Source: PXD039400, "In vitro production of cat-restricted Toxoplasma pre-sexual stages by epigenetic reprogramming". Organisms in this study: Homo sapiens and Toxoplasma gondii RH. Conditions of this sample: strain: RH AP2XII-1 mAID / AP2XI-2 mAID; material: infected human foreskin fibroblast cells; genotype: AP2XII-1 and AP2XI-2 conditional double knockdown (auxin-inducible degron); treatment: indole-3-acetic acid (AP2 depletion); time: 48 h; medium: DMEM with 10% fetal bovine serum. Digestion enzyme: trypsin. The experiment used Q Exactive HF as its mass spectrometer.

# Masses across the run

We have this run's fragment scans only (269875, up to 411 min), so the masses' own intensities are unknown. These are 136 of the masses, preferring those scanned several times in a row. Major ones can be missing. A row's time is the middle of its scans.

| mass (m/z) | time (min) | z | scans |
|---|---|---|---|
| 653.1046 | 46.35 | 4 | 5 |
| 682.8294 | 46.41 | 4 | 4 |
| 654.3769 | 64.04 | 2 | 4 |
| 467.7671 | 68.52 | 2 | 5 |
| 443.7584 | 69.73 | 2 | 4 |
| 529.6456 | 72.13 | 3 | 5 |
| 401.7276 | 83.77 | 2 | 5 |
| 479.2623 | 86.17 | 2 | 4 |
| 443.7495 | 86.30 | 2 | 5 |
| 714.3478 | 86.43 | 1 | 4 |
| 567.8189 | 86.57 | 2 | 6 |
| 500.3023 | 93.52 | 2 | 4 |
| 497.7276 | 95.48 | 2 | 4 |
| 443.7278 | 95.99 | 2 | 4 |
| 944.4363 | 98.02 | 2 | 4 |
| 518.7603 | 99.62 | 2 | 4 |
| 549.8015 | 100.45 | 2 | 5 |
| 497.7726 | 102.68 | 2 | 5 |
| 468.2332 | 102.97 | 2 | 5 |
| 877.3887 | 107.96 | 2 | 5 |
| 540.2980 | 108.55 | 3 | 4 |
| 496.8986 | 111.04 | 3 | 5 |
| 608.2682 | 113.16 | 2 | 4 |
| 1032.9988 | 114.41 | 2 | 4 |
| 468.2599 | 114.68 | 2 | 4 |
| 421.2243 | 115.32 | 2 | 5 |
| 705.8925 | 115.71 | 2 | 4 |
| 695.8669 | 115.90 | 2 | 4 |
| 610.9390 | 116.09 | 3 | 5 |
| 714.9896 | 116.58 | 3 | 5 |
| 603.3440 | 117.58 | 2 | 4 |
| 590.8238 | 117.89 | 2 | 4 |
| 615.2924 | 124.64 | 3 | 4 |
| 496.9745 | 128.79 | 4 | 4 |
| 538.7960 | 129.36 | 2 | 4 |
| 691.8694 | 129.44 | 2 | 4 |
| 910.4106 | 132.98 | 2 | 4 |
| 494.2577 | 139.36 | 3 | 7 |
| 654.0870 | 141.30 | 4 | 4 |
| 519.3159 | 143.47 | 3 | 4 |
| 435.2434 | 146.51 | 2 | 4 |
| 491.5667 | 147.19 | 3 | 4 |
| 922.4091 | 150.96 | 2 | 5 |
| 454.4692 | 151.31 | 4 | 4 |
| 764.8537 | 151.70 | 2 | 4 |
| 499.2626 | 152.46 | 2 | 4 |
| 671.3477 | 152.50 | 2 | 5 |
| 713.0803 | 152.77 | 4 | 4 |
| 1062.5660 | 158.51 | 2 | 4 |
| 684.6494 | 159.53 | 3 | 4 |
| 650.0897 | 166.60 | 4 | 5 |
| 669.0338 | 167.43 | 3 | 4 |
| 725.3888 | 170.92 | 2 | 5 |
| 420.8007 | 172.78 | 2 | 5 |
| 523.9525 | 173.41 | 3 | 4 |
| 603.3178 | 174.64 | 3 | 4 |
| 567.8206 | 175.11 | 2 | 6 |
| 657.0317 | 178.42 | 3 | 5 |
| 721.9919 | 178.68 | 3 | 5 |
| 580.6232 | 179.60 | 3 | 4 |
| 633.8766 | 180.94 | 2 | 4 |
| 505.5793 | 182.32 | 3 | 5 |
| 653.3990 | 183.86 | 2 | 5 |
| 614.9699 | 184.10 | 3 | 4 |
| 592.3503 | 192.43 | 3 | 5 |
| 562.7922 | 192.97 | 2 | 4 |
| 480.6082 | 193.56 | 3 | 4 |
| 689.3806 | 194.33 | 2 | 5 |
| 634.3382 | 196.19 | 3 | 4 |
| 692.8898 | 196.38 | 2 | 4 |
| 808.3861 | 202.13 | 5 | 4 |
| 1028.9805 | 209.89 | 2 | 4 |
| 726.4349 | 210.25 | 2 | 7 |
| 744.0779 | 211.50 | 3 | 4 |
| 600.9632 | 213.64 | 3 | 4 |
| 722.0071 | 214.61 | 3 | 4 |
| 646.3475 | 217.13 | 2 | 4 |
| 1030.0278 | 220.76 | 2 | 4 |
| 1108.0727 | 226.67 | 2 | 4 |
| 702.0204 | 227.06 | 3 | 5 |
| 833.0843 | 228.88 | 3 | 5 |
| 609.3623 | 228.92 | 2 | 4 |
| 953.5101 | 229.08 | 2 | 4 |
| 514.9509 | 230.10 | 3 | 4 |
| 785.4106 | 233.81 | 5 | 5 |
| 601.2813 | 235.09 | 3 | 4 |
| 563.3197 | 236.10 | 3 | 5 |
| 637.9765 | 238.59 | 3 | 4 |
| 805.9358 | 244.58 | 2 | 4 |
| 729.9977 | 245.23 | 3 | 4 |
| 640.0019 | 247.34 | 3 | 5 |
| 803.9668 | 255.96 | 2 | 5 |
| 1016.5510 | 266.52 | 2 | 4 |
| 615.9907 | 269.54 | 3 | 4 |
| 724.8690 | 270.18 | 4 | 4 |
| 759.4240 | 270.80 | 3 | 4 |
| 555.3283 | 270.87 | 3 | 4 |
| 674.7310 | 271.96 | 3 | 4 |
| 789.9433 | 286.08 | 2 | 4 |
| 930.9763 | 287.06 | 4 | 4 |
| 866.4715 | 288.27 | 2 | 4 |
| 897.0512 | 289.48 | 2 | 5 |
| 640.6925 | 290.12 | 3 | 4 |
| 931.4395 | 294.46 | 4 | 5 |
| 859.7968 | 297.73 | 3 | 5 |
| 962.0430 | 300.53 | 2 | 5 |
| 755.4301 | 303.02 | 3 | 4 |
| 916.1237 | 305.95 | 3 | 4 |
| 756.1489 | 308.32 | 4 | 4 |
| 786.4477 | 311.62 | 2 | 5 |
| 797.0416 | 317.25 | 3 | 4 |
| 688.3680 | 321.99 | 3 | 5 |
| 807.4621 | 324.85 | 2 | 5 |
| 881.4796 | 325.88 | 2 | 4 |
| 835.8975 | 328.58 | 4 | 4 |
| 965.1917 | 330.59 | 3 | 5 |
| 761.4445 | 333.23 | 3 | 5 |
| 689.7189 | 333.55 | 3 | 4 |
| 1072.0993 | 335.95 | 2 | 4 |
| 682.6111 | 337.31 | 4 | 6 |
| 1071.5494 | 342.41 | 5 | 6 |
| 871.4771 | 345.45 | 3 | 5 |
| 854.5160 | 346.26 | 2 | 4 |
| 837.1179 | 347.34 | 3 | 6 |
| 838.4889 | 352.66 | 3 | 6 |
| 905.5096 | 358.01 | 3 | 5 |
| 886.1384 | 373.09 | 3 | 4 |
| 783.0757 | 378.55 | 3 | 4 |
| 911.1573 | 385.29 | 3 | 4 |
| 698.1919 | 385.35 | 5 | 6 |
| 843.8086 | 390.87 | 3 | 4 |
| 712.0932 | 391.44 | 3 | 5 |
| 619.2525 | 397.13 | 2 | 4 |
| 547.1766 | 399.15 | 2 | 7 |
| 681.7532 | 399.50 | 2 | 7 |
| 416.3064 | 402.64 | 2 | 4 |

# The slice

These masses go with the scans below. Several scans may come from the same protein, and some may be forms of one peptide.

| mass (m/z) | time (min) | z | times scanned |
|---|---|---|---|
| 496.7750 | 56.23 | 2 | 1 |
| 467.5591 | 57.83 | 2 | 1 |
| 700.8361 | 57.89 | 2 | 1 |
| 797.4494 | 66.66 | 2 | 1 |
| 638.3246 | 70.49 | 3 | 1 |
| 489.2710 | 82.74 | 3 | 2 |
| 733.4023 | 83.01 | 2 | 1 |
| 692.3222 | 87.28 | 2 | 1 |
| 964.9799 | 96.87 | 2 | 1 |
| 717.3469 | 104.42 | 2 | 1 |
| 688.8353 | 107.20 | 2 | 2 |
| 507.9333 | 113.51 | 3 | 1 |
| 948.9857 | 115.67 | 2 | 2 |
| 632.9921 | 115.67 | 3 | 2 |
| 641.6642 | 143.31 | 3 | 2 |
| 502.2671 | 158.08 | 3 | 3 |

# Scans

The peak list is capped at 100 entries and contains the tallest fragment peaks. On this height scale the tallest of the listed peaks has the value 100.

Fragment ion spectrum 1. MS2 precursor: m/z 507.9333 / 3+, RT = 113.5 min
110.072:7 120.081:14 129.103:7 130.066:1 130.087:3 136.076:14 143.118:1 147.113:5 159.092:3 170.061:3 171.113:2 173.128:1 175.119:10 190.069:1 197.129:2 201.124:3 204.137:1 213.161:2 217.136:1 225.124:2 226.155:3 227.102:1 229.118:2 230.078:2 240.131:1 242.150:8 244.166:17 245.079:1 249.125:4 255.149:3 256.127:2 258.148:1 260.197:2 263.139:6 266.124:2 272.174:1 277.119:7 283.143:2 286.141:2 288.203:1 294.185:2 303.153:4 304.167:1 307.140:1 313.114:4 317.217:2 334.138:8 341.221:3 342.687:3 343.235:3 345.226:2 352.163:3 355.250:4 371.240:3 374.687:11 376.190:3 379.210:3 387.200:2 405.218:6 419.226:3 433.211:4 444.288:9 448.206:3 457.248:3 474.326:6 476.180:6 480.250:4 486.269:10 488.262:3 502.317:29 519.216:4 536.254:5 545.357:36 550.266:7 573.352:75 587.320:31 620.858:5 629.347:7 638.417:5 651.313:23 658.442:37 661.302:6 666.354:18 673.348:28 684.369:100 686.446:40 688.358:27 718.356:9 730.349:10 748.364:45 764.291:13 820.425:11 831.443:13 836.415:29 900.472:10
Interpreted peaks: 175.12 is y1; 550.27 is y4; 651.31 is y5; 748.36 is y6; 374.69 is y6²⁺; 242.15 is b2; 341.22 is b3; 486.27 is y4-CH4SO; 587.32 is y5-CH4SO; 684.37 is y6-CH4SO; 342.69 is y6-CH4SO²⁺; 225.12 is b2-NH3; 120.08 is imm. F
Sequence: LQVFEGVPTM[Oxidation]VER isolated at M+1 (very strong)

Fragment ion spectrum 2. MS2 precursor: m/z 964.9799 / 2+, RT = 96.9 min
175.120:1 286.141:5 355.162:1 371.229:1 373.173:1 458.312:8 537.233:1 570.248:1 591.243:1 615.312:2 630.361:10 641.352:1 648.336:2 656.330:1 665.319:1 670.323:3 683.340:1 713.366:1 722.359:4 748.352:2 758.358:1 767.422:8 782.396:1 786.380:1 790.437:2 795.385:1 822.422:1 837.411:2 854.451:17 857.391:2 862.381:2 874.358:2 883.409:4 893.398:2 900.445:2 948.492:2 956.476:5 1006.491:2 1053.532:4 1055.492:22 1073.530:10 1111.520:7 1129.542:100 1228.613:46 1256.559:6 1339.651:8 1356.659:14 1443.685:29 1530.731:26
Interpreted peaks: 175.12 is y1; 458.31 is y4; 630.36 is y6; 767.42 is y7; 854.45 is y8; 1129.54 is y10; 1228.61 is y11; 1356.66 is y12; 1443.69 is y13; 722.36 is y13²⁺; 1530.73 is y14; 822.42 is y15²⁺; 286.14 is b3; 837.41 is y8-NH3; 1055.49 is y9-NH3; 1111.52 is y10-H2O; 1339.65 is y12-NH3; 670.32 is y12-NH3²⁺; 683.34 is b7-H2O; 782.40 is b8-H2O; 956.48 is parent-NH3²⁺; 373.17 is internal-GDLS
Sequence: LGDLSSQVGW[Dioxidation]SHGDLVAR (strong)

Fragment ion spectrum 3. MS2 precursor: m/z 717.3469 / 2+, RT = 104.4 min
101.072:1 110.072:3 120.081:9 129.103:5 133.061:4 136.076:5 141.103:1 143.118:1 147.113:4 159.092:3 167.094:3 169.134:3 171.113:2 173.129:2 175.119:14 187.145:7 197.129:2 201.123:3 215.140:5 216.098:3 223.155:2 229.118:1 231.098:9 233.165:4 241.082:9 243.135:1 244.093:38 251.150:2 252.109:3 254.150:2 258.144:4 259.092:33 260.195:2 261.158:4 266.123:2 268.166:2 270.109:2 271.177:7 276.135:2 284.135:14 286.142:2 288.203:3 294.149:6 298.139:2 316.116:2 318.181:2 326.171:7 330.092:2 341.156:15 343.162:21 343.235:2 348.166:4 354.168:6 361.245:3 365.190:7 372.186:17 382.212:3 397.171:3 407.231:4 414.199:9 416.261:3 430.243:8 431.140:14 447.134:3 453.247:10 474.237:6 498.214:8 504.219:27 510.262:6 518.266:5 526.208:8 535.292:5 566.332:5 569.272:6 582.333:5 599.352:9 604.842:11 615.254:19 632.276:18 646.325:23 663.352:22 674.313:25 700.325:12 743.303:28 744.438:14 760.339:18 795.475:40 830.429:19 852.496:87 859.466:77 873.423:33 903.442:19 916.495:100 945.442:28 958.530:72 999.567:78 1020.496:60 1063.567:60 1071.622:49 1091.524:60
Interpreted peaks: 284.14 is y2; 341.16 is y3; 504.22 is y4; 632.28 is y5; 760.34 is y6; 873.42 is y7; 1020.50 is y8; 1091.52 is y9; 244.09 is b2; 343.16 is b3; 414.20 is b4; 266.12 is y2-H2O; 615.25 is y5-NH3; 743.30 is y6-NH3; 397.17 is b4-NH3; 216.10 is a2; 318.18 is internal-VAF; 101.07 is imm. Q; 110.07 is imm. H; 120.08 is imm. F; 136.08 is imm. Y
Sequence: DQVAFLQQYGH[Carbamidomethyl]A (moderate)

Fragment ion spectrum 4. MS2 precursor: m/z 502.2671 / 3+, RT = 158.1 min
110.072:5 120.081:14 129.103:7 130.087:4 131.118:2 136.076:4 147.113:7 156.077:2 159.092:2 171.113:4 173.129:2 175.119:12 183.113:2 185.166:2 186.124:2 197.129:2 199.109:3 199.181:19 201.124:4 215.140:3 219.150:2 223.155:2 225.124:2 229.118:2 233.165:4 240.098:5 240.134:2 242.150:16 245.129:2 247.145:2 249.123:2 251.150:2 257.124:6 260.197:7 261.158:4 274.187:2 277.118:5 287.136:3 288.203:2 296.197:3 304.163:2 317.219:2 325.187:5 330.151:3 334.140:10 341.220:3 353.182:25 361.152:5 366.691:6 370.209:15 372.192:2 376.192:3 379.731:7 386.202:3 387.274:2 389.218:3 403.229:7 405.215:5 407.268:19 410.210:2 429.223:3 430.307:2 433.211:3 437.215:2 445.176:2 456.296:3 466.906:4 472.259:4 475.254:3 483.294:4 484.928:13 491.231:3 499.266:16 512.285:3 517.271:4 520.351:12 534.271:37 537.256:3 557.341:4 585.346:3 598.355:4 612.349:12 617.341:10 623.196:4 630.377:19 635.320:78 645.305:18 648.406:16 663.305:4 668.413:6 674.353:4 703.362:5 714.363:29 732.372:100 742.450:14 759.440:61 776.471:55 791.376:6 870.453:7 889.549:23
Interpreted peaks: 175.12 is y1; 304.16 is y2; 403.23 is y3; 534.27 is y4; 635.32 is y5; 732.37 is y6; 366.69 is y6²⁺; 242.15 is b2; 341.22 is b3; 674.35 is b6; 287.14 is y2-NH3; 386.20 is y3-NH3; 714.36 is y6-H2O; 870.45 is y8-H2O; 225.12 is b2-NH3; 330.15 is internal-PTM; 334.14 is internal-FEG; 433.21 is internal-VFEG; 120.08 is imm. F
Sequence: LQVFEGVPTMVER (very strong)

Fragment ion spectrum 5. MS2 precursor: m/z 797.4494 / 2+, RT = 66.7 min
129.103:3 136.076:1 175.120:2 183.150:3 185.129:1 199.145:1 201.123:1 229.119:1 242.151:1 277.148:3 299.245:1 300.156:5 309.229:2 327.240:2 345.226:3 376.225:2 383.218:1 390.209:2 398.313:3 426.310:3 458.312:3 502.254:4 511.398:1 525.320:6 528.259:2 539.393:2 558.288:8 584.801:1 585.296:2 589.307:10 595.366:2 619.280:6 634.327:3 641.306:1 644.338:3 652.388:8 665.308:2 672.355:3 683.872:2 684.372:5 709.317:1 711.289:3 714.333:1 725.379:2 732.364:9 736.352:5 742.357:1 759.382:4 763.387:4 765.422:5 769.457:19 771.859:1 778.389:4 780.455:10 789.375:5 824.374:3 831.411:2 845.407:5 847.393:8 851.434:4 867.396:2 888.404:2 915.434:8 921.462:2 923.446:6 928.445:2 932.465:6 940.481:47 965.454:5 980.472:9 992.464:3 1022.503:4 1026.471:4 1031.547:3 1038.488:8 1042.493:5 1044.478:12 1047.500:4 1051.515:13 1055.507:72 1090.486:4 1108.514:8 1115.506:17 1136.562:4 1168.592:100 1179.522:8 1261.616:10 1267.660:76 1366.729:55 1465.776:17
Interpreted peaks: 175.12 is y1; 345.23 is y3; 458.31 is y4; 595.37 is y5; 652.39 is y6; 780.46 is y7; 940.48 is y8; 1055.51 is y9; 528.26 is y9²⁺; 1168.59 is y10; 584.80 is y10²⁺; 1267.66 is y11; 634.33 is y11²⁺; 1366.73 is y12; 683.87 is y12²⁺; 327.24 is b3; 426.31 is b4; 539.39 is b5; 923.45 is y8-NH3; 1038.49 is y9-NH3; 309.23 is b3-H2O; 299.25 is a3; 398.31 is a4; 511.40 is a5; 199.15 is internal-VV; 201.12 is internal-ID-CO; 229.12 is internal-ID
Sequence: KVVVIDC[Carbamidomethyl]QGHLLGR (very strong)

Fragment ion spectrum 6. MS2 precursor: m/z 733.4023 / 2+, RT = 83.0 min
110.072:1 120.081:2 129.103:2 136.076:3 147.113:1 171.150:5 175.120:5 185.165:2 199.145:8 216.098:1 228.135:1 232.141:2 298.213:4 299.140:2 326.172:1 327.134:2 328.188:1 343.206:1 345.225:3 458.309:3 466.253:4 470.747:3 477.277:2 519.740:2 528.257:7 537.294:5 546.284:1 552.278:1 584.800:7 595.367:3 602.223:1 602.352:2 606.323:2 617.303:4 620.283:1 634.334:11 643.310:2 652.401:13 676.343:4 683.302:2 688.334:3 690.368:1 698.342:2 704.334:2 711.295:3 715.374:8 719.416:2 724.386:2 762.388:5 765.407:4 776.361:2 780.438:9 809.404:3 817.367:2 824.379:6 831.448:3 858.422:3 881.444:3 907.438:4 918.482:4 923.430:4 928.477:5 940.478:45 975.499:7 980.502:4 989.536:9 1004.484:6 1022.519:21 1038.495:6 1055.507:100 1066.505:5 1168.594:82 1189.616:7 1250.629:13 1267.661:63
Relative to scan 5, this peptide measures about 128.09 Da lighter. Shared peaks include that scan's y5, y8, y9, y9²⁺, y10, y10²⁺, y11 and y11²⁺. Moved by the same mass: scan 5's b3 to 199.15 (b2 here), b4 to 298.21 (b3 here).
Interpreted peaks: 175.12 is y1; 232.14 is y2; 345.23 is y3; 458.31 is y4; 595.37 is y5; 940.48 is y8; 470.75 is y8²⁺; 1055.51 is y9; 528.26 is y9²⁺; 1168.59 is y10; 584.80 is y10²⁺; 1267.66 is y11; 634.33 is y11²⁺; 199.15 is b2; 298.21 is b3; 519.74 is y9-NH3²⁺; 1250.63 is y11-NH3; 171.15 is a2; 328.19 is internal-VID; 110.07 is imm. H
Sequence: VVVIDC[Carbamidomethyl]QGHLLGR (very strong)

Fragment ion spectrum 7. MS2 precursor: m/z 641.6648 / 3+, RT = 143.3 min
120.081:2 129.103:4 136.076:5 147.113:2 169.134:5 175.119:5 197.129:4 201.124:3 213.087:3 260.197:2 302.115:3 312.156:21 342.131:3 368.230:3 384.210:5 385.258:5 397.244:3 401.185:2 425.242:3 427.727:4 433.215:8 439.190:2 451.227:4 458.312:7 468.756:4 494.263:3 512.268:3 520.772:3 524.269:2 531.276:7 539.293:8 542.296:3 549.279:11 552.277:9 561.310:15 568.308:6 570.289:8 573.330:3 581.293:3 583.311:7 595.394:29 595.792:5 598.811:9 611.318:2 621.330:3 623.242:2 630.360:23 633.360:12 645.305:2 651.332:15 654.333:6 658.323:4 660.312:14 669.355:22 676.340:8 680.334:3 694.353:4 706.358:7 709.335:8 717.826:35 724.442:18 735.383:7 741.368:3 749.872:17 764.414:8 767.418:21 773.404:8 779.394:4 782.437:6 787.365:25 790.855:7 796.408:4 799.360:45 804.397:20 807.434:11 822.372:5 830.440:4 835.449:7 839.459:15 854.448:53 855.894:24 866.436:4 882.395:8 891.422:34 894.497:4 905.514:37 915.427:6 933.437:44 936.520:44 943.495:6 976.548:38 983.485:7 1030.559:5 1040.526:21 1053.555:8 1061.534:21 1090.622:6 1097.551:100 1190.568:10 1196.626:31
Against scan 2, the neutral mass is about 5.97 Da lighter. Recurring here: that scan's y1, y4, y6, y7 and y8.
Interpreted peaks: 175.12 is y1; 458.31 is y4; 573.33 is y5; 630.36 is y6; 767.42 is y7; 384.21 is y7²⁺; 854.45 is y8; 427.73 is y8²⁺; 1040.53 is y9; 520.77 is y9²⁺; 1097.55 is y10; 549.28 is y10²⁺; 1196.63 is y11; 598.81 is y11²⁺; 706.36 is y13²⁺; 749.87 is y14²⁺; 197.13 is b2; 312.16 is b3; 425.24 is b4; 512.27 is b5; 654.33 is y12-NH3²⁺; 741.37 is y14-NH3²⁺; 494.26 is b5-H2O; 581.29 is b6-H2O; 866.44 is b9-NH3; 169.13 is a2; 397.24 is a4
Sequence: [Delta:H(2)C(2)]-LGDLSSQVGWSHGDLVAR (moderate)

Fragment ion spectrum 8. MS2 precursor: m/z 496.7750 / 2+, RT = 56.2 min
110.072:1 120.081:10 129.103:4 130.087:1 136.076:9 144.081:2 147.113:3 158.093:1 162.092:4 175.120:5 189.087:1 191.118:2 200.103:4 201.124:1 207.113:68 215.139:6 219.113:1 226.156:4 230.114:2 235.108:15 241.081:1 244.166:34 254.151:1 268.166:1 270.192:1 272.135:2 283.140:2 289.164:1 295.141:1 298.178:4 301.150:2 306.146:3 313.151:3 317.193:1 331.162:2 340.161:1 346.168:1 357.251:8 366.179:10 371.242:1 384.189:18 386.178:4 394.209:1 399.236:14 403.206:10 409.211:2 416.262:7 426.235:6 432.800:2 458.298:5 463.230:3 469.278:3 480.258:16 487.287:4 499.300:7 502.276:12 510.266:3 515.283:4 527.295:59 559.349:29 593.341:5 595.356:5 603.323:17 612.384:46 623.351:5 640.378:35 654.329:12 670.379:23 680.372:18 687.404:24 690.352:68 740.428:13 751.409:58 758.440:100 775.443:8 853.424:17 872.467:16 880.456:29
Interpreted peaks: 147.11 is y1; 244.17 is y2; 357.25 is y3; 458.30 is y4; 559.35 is y5; 687.40 is y6; 758.44 is y7; 235.11 is b2; 306.15 is b3; 129.10 is y1-H2O; 130.09 is y1-NH3; 226.16 is y2-H2O; 670.38 is y6-NH3; 740.43 is y7-H2O; 207.11 is a2; 283.14 is internal-AQT-H2O; 301.15 is internal-AQT; 313.15 is internal-QTT-H2O; 331.16 is internal-QTT; 120.08 is imm. F
Sequence: SFAQTTLPK (very strong)

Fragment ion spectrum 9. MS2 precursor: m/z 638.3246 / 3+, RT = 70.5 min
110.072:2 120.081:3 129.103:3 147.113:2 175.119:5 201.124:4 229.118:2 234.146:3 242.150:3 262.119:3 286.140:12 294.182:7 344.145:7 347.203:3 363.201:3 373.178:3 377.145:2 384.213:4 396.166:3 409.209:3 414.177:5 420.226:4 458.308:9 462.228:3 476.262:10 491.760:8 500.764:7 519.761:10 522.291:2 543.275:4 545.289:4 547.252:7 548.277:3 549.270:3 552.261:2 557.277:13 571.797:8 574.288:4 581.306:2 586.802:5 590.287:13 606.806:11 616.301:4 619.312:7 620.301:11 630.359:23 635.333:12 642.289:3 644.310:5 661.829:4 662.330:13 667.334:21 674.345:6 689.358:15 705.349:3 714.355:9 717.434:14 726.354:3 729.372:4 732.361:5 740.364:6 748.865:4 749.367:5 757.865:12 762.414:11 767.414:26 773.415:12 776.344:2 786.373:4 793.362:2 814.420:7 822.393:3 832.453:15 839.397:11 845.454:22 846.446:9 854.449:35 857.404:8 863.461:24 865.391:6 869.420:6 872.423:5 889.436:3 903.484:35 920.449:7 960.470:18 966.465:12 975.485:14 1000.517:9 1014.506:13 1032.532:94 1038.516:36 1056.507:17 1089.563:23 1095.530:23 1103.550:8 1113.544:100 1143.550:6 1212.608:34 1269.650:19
Compared with scan 2, the neutral mass is about 15.99 Da lighter. The peaks in common include that scan's b3, y1, y4, y6, y7 and y8. Shifted by that mass, divided by the ion's charge: that scan's y10 to 1113.54, y11 to 1212.61, y13²⁺ to 714.36, y15²⁺ to 814.42.
Interpreted peaks: 175.12 is y1; 458.31 is y4; 630.36 is y6; 767.41 is y7; 384.21 is y7²⁺; 854.45 is y8; 1113.54 is y10; 557.28 is y10²⁺; 1212.61 is y11; 606.81 is y11²⁺; 714.36 is y13²⁺; 757.87 is y14²⁺; 814.42 is y15²⁺; 543.28 is y15³⁺; 286.14 is b3; 1038.52 is y9-H2O; 519.76 is y9-H2O²⁺; 1095.53 is y10-H2O; 548.28 is y10-H2O²⁺; 661.83 is y12-H2O²⁺; 662.33 is y12-NH3²⁺; 705.35 is y13-H2O²⁺; 748.87 is y14-H2O²⁺; 749.37 is y14-NH3²⁺; 110.07 is imm. H
Sequence: LGDLSSQVGW[Oxidation]SHGDLVAR (moderate)

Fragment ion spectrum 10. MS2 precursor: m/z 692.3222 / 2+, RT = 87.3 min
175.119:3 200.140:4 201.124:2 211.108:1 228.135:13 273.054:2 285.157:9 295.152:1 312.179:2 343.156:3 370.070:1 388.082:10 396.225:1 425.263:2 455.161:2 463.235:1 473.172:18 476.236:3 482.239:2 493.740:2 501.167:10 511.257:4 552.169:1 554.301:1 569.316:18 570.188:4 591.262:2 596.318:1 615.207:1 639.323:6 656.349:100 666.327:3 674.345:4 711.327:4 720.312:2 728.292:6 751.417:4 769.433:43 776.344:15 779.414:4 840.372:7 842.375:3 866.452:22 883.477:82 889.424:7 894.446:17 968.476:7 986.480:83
Interpreted peaks: 175.12 is y1; 312.18 is y2; 425.26 is y3; 569.32 is y5; 656.35 is y6; 769.43 is y7; 883.48 is y8; 273.05 is b2; 388.08 is b3; 501.17 is b4; 615.21 is b5; 728.29 is b6; 295.15 is y2-NH3; 639.32 is y6-NH3; 751.42 is y7-H2O; 866.45 is y8-NH3; 370.07 is b3-H2O; 473.17 is a4; 200.14 is internal-IN-CO; 201.12 is internal-IS; 228.14 is internal-IN
Sequence: C[Pyro-carbamidomethyl]EDINISGSLHR (moderate)

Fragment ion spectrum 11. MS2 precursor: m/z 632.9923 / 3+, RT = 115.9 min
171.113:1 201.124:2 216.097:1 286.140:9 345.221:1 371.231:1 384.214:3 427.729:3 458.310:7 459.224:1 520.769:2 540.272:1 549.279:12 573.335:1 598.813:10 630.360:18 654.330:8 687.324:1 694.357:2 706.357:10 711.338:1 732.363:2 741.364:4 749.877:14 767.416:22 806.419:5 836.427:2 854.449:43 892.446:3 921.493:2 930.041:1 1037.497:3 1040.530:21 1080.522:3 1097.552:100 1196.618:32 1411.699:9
Against scan 2, this peptide measures about 31.99 Da lighter. Shared peaks include that scan's b3, y4, y6, y7 and y8. Shifted by that mass, divided by the ion's charge: scan 2's y10 to 1097.55, y11 to 1196.62, y13 to 1411.70, y13²⁺ to 706.36, y15²⁺ to 806.42.
Interpreted peaks: 345.22 is y3; 458.31 is y4; 573.34 is y5; 630.36 is y6; 767.42 is y7; 384.21 is y7²⁺; 854.45 is y8; 427.73 is y8²⁺; 1040.53 is y9; 520.77 is y9²⁺; 1097.55 is y10; 549.28 is y10²⁺; 1196.62 is y11; 598.81 is y11²⁺; 1411.70 is y13; 706.36 is y13²⁺; 749.88 is y14²⁺; 806.42 is y15²⁺; 892.45 is y17²⁺; 171.11 is b2; 286.14 is b3; 1080.52 is y10-NH3; 540.27 is y10-H2O²⁺; 654.33 is y12-NH3²⁺; 741.36 is y14-NH3²⁺; 201.12 is internal-LS; 216.10 is internal-SQ
Sequence: LGDLSSQVGWSHGDLVAR (very strong)

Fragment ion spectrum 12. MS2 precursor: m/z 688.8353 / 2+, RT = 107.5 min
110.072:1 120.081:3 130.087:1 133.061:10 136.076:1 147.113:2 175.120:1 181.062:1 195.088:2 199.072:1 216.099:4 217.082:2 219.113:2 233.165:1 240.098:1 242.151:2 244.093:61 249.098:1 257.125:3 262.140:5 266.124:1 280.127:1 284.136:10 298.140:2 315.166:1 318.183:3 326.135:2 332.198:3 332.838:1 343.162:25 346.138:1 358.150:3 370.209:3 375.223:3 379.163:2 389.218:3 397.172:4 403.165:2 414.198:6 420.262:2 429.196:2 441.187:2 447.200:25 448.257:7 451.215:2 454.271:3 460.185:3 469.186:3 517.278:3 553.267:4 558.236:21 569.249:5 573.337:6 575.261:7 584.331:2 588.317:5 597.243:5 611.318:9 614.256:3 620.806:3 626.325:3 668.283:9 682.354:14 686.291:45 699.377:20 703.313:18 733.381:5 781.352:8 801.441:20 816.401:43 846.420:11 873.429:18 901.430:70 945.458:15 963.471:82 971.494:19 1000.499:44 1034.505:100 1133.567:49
Interpreted peaks: 284.14 is y3; 447.20 is y4; 575.26 is y5; 703.31 is y6; 816.40 is y7; 963.47 is y8; 1034.51 is y9; 1133.57 is y10; 244.09 is b2; 343.16 is b3; 414.20 is b4; 266.12 is y3-H2O; 558.24 is y5-NH3; 686.29 is y6-NH3; 326.14 is b3-NH3; 397.17 is b4-NH3; 216.10 is a2; 315.17 is a3; 195.09 is internal-GH; 219.11 is internal-AF; 242.15 is internal-LQ; 257.13 is internal-QQ; 318.18 is internal-VAF; 332.20 is internal-AFL; 358.15 is internal-YGH; 370.21 is internal-LQQ; 389.22 is internal-FLQ; 517.28 is internal-FLQQ; 110.07 is imm. H; 120.08 is imm. F; 136.08 is imm. Y
Sequence: DQVAFLQQYGHA (very strong)

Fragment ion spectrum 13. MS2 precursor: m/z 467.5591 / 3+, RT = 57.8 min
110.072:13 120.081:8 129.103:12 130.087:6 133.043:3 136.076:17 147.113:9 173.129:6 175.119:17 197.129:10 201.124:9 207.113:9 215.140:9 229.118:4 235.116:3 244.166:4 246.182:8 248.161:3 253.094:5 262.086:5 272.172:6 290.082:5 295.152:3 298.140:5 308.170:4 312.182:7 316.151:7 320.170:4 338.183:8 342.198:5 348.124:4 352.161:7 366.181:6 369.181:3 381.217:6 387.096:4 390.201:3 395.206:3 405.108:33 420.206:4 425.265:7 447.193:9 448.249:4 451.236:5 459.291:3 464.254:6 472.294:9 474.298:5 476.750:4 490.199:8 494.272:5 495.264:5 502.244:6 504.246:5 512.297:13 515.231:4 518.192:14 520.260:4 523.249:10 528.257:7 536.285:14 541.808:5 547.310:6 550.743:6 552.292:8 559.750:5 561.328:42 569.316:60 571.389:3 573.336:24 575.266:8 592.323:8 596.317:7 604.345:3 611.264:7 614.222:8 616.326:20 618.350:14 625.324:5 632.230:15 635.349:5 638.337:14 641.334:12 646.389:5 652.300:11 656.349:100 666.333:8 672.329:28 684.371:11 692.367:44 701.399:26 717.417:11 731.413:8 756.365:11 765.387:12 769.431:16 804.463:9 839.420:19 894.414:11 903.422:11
Interpreted peaks: 175.12 is y1; 312.18 is y2; 425.27 is y3; 512.30 is y4; 569.32 is y5; 656.35 is y6; 769.43 is y7; 290.08 is b2; 405.11 is b3; 518.19 is b4; 632.23 is b5; 295.15 is y2-NH3; 495.26 is y4-NH3; 552.29 is y5-NH3; 638.34 is y6-H2O; 320.17 is y6-NH3²⁺; 387.10 is b3-H2O; 614.22 is b5-H2O; 133.04 is a1; 262.09 is a2; 490.20 is a4; 338.18 is internal-SLH; 395.21 is internal-GSLH; 110.07 is imm. H
Sequence: C[Carbamidomethyl]EDINISGSLHR (very strong)
Likely also present: LDHKFDLM[Oxidation]YAK, 3+, precursor 466.24. Ions: 147.11 is y1; 229.12 is b2; 366.18 is b3; 381.22 is y3; 494.27 is b4; 641.33 is y5; 756.37 is b6

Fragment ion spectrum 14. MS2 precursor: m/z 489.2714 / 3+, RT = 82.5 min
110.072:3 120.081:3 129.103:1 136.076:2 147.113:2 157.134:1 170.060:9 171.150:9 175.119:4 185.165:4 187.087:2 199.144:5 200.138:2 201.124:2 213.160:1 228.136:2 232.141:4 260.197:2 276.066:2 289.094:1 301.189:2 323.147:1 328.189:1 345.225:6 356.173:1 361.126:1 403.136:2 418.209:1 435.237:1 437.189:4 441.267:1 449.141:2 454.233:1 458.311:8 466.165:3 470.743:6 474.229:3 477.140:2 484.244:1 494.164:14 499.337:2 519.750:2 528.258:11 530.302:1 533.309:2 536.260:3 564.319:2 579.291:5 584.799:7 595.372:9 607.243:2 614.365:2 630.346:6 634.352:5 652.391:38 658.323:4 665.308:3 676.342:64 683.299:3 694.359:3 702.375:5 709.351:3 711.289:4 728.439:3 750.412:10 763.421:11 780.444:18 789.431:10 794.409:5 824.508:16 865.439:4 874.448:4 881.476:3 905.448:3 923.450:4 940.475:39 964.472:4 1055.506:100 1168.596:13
The same neutral mass as scan 6, in a different charge state. Recurring here: scan 6's y4, y5, y8, y8²⁺, y9, y9²⁺, y10 and y10²⁺.
Interpreted peaks: 175.12 is y1; 232.14 is y2; 345.23 is y3; 458.31 is y4; 595.37 is y5; 652.39 is y6; 780.44 is y7; 940.48 is y8; 470.74 is y8²⁺; 1055.51 is y9; 528.26 is y9²⁺; 1168.60 is y10; 584.80 is y10²⁺; 199.14 is b2; 763.42 is y7-NH3; 923.45 is y8-NH3; 519.75 is y9-NH3²⁺; 171.15 is a2; 185.17 is internal-VI-CO; 213.16 is internal-VI; 276.07 is internal-DC[Carbamidomethyl]; 323.15 is internal-QGH; 328.19 is internal-VID; 110.07 is imm. H
Sequence: VVVIDC[Carbamidomethyl]QGHLLGR (very strong)

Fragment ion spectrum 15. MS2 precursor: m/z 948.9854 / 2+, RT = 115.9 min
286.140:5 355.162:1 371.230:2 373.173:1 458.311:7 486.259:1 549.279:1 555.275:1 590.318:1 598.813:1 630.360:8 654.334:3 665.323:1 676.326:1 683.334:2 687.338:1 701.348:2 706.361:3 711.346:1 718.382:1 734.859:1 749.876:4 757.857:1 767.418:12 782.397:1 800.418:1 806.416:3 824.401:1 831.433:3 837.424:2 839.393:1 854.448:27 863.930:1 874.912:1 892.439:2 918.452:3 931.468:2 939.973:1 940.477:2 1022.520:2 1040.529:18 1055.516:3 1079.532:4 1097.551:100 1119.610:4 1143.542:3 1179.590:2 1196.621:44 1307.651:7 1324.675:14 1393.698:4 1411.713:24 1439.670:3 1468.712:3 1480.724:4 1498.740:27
Same neutral mass as scan 11, at another charge and at about the same time. The peaks in common include scan 11's y10²⁺, y11, y11²⁺, y13, y13²⁺, y14²⁺, y15²⁺ and y17²⁺.
Interpreted peaks: 458.31 is y4; 630.36 is y6; 767.42 is y7; 854.45 is y8; 1040.53 is y9; 1097.55 is y10; 549.28 is y10²⁺; 1196.62 is y11; 598.81 is y11²⁺; 1324.68 is y12; 1411.71 is y13; 706.36 is y13²⁺; 1498.74 is y14; 749.88 is y14²⁺; 806.42 is y15²⁺; 863.93 is y16²⁺; 892.44 is y17²⁺; 286.14 is b3; 486.26 is b5; 701.35 is b7; 800.42 is b8; 1439.67 is b14; 837.42 is y8-NH3; 1022.52 is y9-H2O; 1079.53 is y10-H2O; 1179.59 is y11-NH3; 1307.65 is y12-NH3; 654.33 is y12-NH3²⁺; 1393.70 is y13-H2O; 1480.72 is y14-H2O; 555.28 is b6-H2O; 683.33 is b7-H2O; 939.97 is parent-H2O²⁺; 940.48 is parent-NH3²⁺; 373.17 is internal-GDLS
Sequence: LGDLSSQVGWSHGDLVAR (very strong)

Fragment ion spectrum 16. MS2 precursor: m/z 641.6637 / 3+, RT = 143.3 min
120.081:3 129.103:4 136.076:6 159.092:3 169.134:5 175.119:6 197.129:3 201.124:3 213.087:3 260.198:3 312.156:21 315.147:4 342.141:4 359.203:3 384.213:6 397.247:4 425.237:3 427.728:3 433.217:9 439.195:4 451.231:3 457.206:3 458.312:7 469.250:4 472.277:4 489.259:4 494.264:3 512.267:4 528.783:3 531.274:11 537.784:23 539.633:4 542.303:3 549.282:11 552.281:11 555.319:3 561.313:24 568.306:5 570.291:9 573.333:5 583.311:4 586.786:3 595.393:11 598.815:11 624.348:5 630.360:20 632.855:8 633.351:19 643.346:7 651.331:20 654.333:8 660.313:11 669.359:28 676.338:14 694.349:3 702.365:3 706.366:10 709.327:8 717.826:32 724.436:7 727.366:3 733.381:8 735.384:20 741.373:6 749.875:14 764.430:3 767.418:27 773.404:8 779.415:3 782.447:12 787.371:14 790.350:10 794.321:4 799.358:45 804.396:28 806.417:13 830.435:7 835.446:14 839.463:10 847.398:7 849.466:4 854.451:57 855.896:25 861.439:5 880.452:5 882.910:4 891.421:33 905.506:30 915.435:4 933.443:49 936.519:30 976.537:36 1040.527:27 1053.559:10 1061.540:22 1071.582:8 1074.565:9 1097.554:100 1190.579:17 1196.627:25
Compared with scan 15, this peptide measures about 26.01 Da heavier. Shared peaks include scan 15's y9, y10, y10²⁺, y11, y11²⁺, y13²⁺, y14²⁺ and y15²⁺. Shifted by that mass: that scan's b3 to 312.16, b5 to 512.27, b7 to 727.37.
Interpreted peaks: 175.12 is y1; 458.31 is y4; 573.33 is y5; 630.36 is y6; 767.42 is y7; 384.21 is y7²⁺; 854.45 is y8; 427.73 is y8²⁺; 1040.53 is y9; 1097.55 is y10; 549.28 is y10²⁺; 1196.63 is y11; 598.82 is y11²⁺; 706.37 is y13²⁺; 749.88 is y14²⁺; 806.42 is y15²⁺; 197.13 is b2; 312.16 is b3; 425.24 is b4; 512.27 is b5; 727.37 is b7; 654.33 is y12-NH3²⁺; 494.26 is b5-H2O; 169.13 is a2; 397.25 is a4; 159.09 is imm. W
Sequence: [Delta:H(2)C(2)]-LGDLSSQVGWSHGDLVAR (strong)

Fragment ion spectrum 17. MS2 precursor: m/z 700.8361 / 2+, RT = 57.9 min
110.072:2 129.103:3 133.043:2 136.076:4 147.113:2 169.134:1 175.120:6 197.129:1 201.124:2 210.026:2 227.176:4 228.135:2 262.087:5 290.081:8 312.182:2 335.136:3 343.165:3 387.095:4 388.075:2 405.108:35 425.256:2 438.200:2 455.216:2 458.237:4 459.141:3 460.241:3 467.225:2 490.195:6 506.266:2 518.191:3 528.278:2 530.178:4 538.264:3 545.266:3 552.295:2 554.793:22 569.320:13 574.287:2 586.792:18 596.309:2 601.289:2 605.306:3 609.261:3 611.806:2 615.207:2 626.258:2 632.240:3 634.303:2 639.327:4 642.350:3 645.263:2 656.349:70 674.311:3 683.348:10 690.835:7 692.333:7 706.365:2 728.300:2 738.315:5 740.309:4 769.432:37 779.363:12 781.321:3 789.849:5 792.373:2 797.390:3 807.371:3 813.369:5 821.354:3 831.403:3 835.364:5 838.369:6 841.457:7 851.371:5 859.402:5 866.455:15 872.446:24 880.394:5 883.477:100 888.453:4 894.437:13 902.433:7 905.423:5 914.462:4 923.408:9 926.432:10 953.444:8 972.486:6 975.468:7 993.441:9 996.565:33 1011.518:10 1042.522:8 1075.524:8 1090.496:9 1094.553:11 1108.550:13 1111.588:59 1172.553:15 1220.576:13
The same neutral mass as scan 13, in a different charge state and at about the same time. Shared peaks include scan 13's b3, b4, b5, y1, y2, y5, y6 and y7.
Interpreted peaks: 175.12 is y1; 312.18 is y2; 569.32 is y5; 656.35 is y6; 769.43 is y7; 883.48 is y8; 996.57 is y9; 1111.59 is y10; 290.08 is b2; 405.11 is b3; 518.19 is b4; 632.24 is b5; 552.30 is y5-NH3; 639.33 is y6-NH3; 866.46 is y8-NH3; 1094.55 is y10-NH3; 611.81 is y11-H2O²⁺; 387.10 is b3-H2O; 615.21 is b5-NH3; 728.30 is b6-NH3; 133.04 is a1; 262.09 is a2; 490.20 is a4; 201.12 is internal-IS; 228.14 is internal-IN; 343.17 is internal-DIN; 110.07 is imm. H
Sequence: C[Carbamidomethyl]EDINISGSLHR (very strong)

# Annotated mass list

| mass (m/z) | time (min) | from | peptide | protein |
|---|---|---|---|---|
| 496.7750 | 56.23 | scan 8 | SFAQTTLPK | 60s ribosomal protein L13a, putative (B9PT75) |
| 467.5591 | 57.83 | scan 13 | C[Carbamidomethyl]EDINISGSLHR | 60s ribosomal protein L13a, putative (B9PT75) |
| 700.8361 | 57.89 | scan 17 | C[Carbamidomethyl]EDINISGSLHR | 60s ribosomal protein L13a, putative (B9PT75) |
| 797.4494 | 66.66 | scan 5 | KVVVIDC[Carbamidomethyl]QGHLLGR | 60s ribosomal protein L13a, putative (B9PT75) |
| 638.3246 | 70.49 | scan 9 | LGDLSSQVGW[Oxidation]SHGDLVAR (uncertain) | 60s ribosomal protein L13a, putative (B9PT75), if the peptide is right |
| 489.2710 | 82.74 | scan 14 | VVVIDC[Carbamidomethyl]QGHLLGR | 60s ribosomal protein L13a, putative (B9PT75) |
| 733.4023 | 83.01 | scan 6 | VVVIDC[Carbamidomethyl]QGHLLGR | 60s ribosomal protein L13a, putative (B9PT75) |
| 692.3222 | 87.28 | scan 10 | C[Pyro-carbamidomethyl]EDINISGSLHR (uncertain) | 60s ribosomal protein L13a, putative (B9PT75), if the peptide is right |
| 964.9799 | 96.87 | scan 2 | LGDLSSQVGW[Dioxidation]SHGDLVAR | 60s ribosomal protein L13a, putative (B9PT75) |
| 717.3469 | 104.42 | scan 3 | DQVAFLQQYGH[Carbamidomethyl]A (uncertain) | 60s ribosomal protein L13a, putative (B9PT75), if the peptide is right |
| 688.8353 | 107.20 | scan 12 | DQVAFLQQYGHA | 60s ribosomal protein L13a, putative (B9PT75) |
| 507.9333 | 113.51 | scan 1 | LQVFEGVPTM[Oxidation]VER isolated at M+1 | 60s ribosomal protein L13a, putative (B9PT75) |
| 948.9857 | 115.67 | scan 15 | LGDLSSQVGWSHGDLVAR | 60s ribosomal protein L13a, putative (B9PT75) |
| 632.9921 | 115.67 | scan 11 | LGDLSSQVGWSHGDLVAR | 60s ribosomal protein L13a, putative (B9PT75) |
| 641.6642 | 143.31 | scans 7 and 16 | [Delta:H(2)C(2)]-LGDLSSQVGWSHGDLVAR | 60s ribosomal protein L13a, putative (B9PT75) |
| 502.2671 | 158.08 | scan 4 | LQVFEGVPTMVER | 60s ribosomal protein L13a, putative (B9PT75) |

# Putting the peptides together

- Scans 1, 2, 4, 5, 6, 8, 11, 12, 13, 14, 15, 16 and 17: 7 peptides of 60s ribosomal protein L13a, putative (BN1205_085260, B9PT75, Toxoplasma gondii). These scans cover residues 88-101, 121-132, 185-197, 221-238 and 266-286 of its 286 residues. Scans 3, 7, 9 and 10 may belong here too.